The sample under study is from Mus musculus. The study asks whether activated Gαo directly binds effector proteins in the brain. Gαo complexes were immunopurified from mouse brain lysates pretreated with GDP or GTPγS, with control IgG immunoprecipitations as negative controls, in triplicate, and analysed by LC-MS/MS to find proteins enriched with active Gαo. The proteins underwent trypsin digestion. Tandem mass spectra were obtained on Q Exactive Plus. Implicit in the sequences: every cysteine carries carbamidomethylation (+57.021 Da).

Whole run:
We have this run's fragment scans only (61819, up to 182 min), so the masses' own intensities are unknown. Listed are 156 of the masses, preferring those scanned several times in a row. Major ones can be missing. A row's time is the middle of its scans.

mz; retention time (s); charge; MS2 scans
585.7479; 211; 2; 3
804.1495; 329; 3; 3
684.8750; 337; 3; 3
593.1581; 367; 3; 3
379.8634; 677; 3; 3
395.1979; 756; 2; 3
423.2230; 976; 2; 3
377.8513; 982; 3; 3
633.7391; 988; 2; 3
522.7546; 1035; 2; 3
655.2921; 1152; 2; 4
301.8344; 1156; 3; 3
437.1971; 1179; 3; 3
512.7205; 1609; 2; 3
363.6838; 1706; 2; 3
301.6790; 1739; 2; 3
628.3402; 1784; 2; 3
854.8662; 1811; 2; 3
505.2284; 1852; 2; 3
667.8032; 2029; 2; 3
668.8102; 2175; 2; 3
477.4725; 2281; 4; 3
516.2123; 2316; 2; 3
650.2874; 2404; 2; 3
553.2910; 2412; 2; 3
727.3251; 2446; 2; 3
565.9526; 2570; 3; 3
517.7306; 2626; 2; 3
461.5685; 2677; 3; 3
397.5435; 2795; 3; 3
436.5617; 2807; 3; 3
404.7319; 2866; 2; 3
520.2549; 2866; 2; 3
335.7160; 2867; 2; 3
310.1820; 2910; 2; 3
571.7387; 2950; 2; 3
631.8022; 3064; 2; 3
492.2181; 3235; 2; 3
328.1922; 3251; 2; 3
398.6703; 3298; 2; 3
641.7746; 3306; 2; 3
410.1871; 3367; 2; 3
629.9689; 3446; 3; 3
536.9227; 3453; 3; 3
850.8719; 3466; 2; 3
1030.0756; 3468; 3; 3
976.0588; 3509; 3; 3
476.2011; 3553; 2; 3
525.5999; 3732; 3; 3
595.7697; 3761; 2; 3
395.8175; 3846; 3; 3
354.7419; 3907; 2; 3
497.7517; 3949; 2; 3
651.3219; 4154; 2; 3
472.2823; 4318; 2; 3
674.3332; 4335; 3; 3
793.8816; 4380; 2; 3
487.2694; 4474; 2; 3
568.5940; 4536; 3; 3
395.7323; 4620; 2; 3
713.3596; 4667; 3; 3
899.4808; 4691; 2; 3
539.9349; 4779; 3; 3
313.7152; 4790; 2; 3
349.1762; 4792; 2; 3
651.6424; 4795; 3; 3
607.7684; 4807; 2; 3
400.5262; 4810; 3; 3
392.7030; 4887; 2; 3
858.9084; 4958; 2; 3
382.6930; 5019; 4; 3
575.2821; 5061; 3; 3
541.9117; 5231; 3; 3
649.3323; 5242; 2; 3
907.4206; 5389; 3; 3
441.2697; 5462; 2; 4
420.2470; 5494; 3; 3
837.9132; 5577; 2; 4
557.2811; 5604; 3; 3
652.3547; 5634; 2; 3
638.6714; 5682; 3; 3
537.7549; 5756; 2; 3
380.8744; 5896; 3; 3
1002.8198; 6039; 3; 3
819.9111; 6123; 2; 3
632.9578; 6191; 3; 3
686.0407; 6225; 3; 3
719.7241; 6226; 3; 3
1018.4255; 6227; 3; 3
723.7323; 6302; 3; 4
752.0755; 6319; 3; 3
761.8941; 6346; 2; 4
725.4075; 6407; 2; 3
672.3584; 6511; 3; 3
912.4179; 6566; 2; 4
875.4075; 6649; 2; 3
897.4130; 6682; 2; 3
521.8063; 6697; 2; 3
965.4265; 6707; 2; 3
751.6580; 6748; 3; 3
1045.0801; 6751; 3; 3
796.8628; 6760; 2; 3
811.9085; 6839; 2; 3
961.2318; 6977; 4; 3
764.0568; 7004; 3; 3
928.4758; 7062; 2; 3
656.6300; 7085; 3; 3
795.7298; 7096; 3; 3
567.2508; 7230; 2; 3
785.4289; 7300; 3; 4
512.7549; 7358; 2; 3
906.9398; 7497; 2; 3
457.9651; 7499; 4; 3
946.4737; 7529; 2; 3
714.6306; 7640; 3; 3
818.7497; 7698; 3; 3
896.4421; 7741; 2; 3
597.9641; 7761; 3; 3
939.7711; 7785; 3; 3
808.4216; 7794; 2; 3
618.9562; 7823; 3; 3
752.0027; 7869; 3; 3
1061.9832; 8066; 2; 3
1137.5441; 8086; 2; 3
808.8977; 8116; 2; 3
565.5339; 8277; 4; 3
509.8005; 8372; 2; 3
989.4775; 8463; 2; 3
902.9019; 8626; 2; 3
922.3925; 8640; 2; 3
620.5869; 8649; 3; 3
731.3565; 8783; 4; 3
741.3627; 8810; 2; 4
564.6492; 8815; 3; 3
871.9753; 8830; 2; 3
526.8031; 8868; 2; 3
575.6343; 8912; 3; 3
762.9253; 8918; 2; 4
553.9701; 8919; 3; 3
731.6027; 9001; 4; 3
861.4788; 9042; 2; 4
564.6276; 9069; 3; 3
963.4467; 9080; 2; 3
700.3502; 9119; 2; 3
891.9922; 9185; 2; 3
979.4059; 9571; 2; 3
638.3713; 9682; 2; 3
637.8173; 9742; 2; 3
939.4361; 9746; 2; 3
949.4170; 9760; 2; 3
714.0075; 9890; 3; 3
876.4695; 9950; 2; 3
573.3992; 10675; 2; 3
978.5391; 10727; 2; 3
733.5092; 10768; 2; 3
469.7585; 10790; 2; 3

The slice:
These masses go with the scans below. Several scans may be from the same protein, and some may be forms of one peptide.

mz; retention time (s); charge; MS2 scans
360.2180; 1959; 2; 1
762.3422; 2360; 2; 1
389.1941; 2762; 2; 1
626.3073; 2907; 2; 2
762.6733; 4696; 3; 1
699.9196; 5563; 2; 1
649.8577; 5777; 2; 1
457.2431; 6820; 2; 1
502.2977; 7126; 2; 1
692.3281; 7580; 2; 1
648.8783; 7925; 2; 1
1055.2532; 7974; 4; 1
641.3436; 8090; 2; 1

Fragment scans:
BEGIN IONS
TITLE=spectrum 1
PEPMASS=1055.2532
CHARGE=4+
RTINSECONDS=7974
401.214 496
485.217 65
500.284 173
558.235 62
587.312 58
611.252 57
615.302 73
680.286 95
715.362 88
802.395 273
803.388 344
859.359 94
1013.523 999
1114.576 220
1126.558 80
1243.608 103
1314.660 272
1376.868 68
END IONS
Interpreted peaks: no ion series assigned
First choice: unassigned

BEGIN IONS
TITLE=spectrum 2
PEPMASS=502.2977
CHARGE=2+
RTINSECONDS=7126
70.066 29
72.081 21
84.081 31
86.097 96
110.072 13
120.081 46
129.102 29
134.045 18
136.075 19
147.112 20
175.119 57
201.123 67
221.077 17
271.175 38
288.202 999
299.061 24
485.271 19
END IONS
Interpreted peaks: no ion series assigned
First choice: none found

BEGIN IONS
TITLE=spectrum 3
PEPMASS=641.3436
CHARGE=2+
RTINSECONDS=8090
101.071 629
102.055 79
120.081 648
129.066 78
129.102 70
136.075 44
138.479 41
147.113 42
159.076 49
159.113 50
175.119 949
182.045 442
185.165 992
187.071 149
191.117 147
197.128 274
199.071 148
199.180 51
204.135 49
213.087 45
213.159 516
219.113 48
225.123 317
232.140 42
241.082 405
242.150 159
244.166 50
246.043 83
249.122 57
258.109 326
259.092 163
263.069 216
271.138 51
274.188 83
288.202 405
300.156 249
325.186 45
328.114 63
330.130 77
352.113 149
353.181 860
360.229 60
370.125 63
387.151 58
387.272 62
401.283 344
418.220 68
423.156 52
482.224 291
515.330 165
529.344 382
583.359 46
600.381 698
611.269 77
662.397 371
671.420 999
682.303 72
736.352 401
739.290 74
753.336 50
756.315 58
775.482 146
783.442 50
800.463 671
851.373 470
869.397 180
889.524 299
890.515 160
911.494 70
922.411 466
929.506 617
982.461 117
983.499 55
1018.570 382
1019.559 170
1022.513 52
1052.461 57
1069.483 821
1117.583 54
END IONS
Interpreted peaks:
y1 175.119
y2 288.202
y3 401.283
y4 529.344
y5 600.381
y6 671.420
y7 800.463
y8 929.506
b2 225.123
b3 353.181
b4 482.224
b5 611.269
b6 682.303
b7 753.336
y5-17 583.359
y7-17 783.442
y8-18 911.494
a2 197.128
a3 325.186
int. AAQ 271.138
int. EEA 330.130
int. QEE 387.151
imm Q 101.071
imm E 102.055
First choice: [Gln->pyro-Glu]-QLQEEAAQLIR [very strong, 99%]
From: Leucine zipper putative tumor suppressor 3 (Lzts3, A2AHG0)

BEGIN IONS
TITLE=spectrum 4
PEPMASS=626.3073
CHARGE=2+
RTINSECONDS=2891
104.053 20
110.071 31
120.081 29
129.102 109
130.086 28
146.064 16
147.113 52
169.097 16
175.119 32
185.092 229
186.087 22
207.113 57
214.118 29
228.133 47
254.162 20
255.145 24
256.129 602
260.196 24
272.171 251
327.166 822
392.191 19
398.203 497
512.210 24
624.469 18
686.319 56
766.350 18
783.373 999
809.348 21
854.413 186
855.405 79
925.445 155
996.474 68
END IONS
Interpreted peaks:
y1 175.119
y2 272.171
y8 686.319
y9 783.373
y9^2 392.191
y10 854.413
y11 925.445
b2 185.092
b3 256.129
b4 327.166
b5 398.203
y2-18 254.162
y2-17 255.145
y9-17 766.350
a3 228.133
int. AP 169.097
int. AAA 214.118
First choice: [Acetyl]-AAAAAAPGGGGGEPR [very strong, 99%]
From: Mitogen-activated protein kinase 3 (Mapk3, Q63844)

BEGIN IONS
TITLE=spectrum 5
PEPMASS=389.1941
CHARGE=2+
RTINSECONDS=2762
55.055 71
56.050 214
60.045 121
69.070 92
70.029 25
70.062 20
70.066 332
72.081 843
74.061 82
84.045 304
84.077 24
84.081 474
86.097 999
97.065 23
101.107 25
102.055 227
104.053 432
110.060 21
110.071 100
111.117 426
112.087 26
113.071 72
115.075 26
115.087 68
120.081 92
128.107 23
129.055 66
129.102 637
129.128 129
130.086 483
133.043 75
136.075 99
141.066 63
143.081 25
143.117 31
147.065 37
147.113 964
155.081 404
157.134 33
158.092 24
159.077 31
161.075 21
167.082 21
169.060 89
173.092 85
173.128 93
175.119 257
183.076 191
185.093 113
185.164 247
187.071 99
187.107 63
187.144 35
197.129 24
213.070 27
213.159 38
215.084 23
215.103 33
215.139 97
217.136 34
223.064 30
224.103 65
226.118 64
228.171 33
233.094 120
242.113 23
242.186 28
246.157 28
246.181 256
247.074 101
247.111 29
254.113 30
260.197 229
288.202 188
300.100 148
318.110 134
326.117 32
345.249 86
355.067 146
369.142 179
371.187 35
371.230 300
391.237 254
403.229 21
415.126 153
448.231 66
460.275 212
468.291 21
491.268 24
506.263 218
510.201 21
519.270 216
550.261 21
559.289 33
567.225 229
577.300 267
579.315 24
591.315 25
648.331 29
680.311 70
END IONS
Interpreted peaks:
y1 147.113
y2 246.181
y3 345.249
y4 460.275
y5 591.315
y6 648.331
b2 187.071
b3 318.110
y1-18 129.102
y1-17 130.086
y2-18 228.171
b2-18 169.060
b3-18 300.100
b4-18 415.126
a1 102.055
a2 159.077
imm V 72.081
imm E-18 84.045
imm K-17 84.081
imm K 101.107
imm M 104.053
First choice: EGMDVVK [strong, 95%]
From: Peptidyl-prolyl cis-trans isomerase F, mitochondrial (Ppif, Q99KR7)

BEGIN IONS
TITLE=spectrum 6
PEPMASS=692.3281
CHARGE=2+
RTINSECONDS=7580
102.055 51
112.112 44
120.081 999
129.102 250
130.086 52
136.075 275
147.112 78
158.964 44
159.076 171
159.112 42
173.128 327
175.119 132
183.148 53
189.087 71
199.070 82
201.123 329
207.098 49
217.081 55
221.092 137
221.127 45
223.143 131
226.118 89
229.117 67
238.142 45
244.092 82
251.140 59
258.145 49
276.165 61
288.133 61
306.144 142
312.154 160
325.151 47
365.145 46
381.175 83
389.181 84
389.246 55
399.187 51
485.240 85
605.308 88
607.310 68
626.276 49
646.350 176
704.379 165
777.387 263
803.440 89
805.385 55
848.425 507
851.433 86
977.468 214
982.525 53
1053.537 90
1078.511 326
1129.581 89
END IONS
Interpreted peaks:
y1 175.119
y2 276.165
y3 389.246
y5 646.350
y6 777.387
y7 848.425
y8 977.468
y9 1078.511
b2 159.076
b3 306.144
b3-18 288.133
b4-18 389.181
imm E 102.055
imm F 120.081
First choice: TGFTEAMQELTR [strong, 90%]
From: Rho guanine nucleotide exchange factor 33 (Arhgef33, Q8BW86)

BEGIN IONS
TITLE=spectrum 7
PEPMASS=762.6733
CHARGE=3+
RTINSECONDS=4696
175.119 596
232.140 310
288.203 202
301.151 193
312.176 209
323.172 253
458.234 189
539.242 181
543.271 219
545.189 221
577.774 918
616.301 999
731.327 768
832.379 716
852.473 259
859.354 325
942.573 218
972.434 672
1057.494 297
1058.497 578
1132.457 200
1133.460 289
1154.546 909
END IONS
Interpreted peaks:
y1 175.119
y2 232.140
y4 458.234
y6 616.301
y7 731.327
y8 832.379
y10 1057.494
y11 1154.546
y11^2 577.774
b7 859.354
b8 972.434
b9 1132.457
int. PPQ 323.172
int. PPQTN[Deamidated] 539.242
First choice: NFHSMQNLCPPQTN[Deamidated]GTPEGR [very strong, 99%]
From: Leucine zipper putative tumor suppressor 3 (Lzts3, A2AHG0)

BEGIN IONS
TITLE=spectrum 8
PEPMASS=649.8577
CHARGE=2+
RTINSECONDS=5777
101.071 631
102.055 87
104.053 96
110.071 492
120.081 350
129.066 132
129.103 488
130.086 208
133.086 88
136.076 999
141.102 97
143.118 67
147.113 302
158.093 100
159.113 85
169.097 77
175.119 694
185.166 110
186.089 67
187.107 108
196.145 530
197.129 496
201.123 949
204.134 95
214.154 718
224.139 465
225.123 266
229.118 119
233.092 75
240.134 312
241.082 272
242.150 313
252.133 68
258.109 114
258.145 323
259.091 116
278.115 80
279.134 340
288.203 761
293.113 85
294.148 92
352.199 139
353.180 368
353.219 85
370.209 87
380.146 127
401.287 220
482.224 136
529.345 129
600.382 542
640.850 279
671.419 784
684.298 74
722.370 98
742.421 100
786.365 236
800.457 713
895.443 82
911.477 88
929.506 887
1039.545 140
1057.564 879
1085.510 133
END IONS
Relative to scan 3, this peptide measures about 17.03 Da heavier. Recurring here: that scan's y1, y2, y3, y4, y5, y6, y7 and y8. Moved by the same mass: scan 3's b2 to 242.150, b3 to 370.209.
Interpreted peaks:
y1 175.119
y2 288.203
y3 401.287
y4 529.345
y5 600.382
y6 671.419
y7 800.457
y8 929.506
y9 1057.564
b2 242.150
b3 370.209
y1-17 158.093
y9-18 1039.545
b2-18 224.139
b2-17 225.123
b3-18 352.199
b3-17 353.180
b4-17 482.224
a1 101.071
a2 214.154
prec-18^2 640.850
int. EE-18 241.082
int. QE 258.109
int. EE 259.091
imm E 102.055
First choice: QLQEEAAQLIR [very strong, 99%]
From: Leucine zipper putative tumor suppressor 3 (Lzts3, A2AHG0)

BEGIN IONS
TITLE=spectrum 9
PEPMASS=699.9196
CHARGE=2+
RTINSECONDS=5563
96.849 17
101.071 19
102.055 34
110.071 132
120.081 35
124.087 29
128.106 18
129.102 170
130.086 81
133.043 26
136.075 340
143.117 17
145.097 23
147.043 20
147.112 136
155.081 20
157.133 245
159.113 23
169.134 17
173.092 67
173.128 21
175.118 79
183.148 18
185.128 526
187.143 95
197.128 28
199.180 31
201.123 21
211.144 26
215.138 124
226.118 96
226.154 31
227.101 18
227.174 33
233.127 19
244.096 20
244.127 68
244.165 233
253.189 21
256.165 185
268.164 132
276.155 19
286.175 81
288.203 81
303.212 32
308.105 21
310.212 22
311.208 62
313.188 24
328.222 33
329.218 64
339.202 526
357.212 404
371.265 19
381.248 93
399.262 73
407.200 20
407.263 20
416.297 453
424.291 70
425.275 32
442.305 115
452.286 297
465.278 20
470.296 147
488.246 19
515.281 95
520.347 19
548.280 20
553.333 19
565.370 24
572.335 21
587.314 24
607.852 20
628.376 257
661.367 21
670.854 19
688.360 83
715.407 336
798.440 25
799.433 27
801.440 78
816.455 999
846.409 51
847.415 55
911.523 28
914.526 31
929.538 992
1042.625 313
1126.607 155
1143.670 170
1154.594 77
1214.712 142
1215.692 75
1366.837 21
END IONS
Interpreted peaks:
y1 147.112
y2 303.212
y3 416.297
y5 628.376
y6 715.407
y7 816.455
y8 929.538
y8^2 465.278
y9 1042.625
y10 1143.670
y10^2 572.335
y11 1214.712
y11^2 607.852
b2 185.128
b3 256.165
b4 357.212
b5 470.296
y1-18 129.102
y1-17 130.086
y7-18 798.440
y7-17 799.433
y8-18 911.523
b4-18 339.202
b5-18 452.286
b6-18 565.370
a2 157.133
a4 329.218
a5 442.305
int. AT-28 145.097
int. AT-18 155.081
int. AT 173.092
int. TI-28 187.143
int. TI-18 197.128
int. IL-28 199.180
int. TI 215.138
int. AAT-18 226.118
int. IL 227.174
int. AAT 244.127
int. ATI-18 268.164
int. ATI 286.175
int. TIL-18 310.212
int. TIL 328.222
int. ATIL 399.262
First choice: IAATILTSPDLRK [very strong, 99%]
From: Aspartate aminotransferase, mitochondrial (Got2, P05202)

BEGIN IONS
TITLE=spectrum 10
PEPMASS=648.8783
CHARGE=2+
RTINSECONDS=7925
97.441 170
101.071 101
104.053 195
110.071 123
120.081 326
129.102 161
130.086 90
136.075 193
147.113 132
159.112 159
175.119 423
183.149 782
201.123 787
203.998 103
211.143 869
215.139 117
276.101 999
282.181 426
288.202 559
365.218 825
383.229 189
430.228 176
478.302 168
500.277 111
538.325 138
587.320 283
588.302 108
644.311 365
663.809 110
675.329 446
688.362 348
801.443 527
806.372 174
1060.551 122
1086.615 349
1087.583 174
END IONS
Interpreted peaks:
y1 175.119
y2 288.202
y4 500.277
y5 587.320
y6 688.362
y7 801.443
y10 1086.615
b2 211.143
b3 282.181
b4 383.229
b4-18 365.218
b5-18 478.302
a2 183.149
int. TI 215.139
First choice: [Delta:H(2)C(2)]-IAATILTSPDLR [strong, 90%]
From: Aspartate aminotransferase, mitochondrial (Got2, P05202)

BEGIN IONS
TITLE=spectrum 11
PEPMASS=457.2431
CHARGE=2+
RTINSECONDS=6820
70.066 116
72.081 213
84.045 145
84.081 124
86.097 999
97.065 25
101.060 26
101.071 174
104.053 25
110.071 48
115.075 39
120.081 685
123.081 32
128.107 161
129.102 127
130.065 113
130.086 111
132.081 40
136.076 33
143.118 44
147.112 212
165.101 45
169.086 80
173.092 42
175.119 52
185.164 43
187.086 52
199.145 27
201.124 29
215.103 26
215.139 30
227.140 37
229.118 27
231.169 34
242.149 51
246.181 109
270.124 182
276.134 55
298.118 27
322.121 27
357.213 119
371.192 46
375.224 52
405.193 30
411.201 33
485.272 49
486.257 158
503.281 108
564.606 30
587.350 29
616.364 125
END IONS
Interpreted peaks:
y1 147.112
y2 246.181
y3 375.224
y4 503.281
y5 616.364
b2 298.118
b3 411.201
y1-18 129.102
y1-17 130.086
y3-18 357.213
y4-18 485.272
y4-17 486.257
a1 84.045
a2 270.124
int. EV-28 201.124
int. EV 229.118
int. LQ 242.149
int. LQE 371.192
imm V 72.081
imm K-17 84.081
imm L/I 86.097
imm Q 101.071
First choice: [Gln->pyro-Glu]-QWLQEVK [very strong, 99%]
From: Aspartate aminotransferase, mitochondrial (Got2, P05202)

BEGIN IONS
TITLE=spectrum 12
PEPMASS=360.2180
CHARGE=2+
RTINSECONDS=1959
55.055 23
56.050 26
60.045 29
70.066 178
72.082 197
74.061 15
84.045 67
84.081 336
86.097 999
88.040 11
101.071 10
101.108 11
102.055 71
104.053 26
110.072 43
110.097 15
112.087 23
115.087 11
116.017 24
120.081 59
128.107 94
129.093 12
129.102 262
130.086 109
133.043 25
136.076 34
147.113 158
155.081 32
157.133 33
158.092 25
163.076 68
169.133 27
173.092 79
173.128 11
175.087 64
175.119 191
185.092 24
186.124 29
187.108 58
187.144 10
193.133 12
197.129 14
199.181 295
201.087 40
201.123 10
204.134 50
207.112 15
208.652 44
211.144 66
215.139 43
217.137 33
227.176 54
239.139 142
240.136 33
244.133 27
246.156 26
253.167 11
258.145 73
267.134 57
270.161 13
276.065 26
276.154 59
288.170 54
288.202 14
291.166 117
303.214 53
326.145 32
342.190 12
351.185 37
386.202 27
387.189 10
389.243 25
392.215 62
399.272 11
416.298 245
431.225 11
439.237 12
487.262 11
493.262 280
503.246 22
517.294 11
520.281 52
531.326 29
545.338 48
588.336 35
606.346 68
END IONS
Interpreted peaks:
y1 147.113
y2 204.134
y3 291.166
y4 392.215
y5 493.262
y6 606.346
b2 227.176
y1-18 129.102
y1-17 130.086
y2-18 186.124
y2-17 187.108
y6-18 588.336
a2 199.181
imm S 60.045
imm T 74.061
imm K-17 84.081
imm L/I 86.097
imm K 101.108
First choice: LLTTSGK [very strong, 99%]
From: Leucine zipper putative tumor suppressor 3 (Lzts3, A2AHG0)

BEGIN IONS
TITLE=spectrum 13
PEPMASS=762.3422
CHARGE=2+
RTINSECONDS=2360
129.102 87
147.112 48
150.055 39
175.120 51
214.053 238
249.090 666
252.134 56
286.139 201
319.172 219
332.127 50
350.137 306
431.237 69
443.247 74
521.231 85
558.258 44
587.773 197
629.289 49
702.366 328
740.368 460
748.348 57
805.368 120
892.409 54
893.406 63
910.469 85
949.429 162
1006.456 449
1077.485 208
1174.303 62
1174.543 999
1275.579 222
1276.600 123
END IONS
Interpreted peaks:
y1 175.120
y3 319.172
y5 521.231
y8 748.348
y9 805.368
y10 892.409
y11 949.429
y12 1006.456
y13 1077.485
y14 1174.543
y14^2 587.773
y15 1275.579
b2 249.090
b3 350.137
y15-18^2 629.289
b3-64 286.139
b3-18 332.127
First choice: TM[Oxidation]TPAGGSGGGLSDSGR [very strong, 99%]
From: Leucine zipper putative tumor suppressor 3 (Lzts3, A2AHG0)

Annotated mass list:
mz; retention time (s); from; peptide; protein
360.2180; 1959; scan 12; LLTTSGK; Lzts3
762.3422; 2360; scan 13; TM[Oxidation]TPAGGSGGGLSDSGR; Lzts3
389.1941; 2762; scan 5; EGMDVVK; Ppif
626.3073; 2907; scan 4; [Acetyl]-AAAAAAPGGGGGEPR; Mapk3
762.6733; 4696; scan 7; NFHSMQNLCPPQTN[Deamidated]GTPEGR; Lzts3
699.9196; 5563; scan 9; IAATILTSPDLRK; Got2
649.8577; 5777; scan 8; QLQEEAAQLIR; Lzts3
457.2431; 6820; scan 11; [Gln->pyro-Glu]-QWLQEVK; Got2
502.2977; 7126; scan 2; no label; -
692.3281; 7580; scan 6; TGFTEAMQELTR; Arhgef33
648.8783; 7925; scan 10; [Delta:H(2)C(2)]-IAATILTSPDLR; Got2
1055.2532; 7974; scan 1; no label; -
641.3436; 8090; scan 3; [Gln->pyro-Glu]-QLQEEAAQLIR; Lzts3

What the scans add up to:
- Scans 3, 7, 8, 12 and 13: 4 peptides of Leucine zipper putative tumor suppressor 3 (Lzts3, A2AHG0). These scans cover residues 174-180, 201-220, 235-251 and 429-439 of its 700 residues.
- Scans 9, 10 and 11: 3 peptides of Aspartate aminotransferase, mitochondrial (Got2, P05202). These scans cover residues 326-345 of its 430 residues.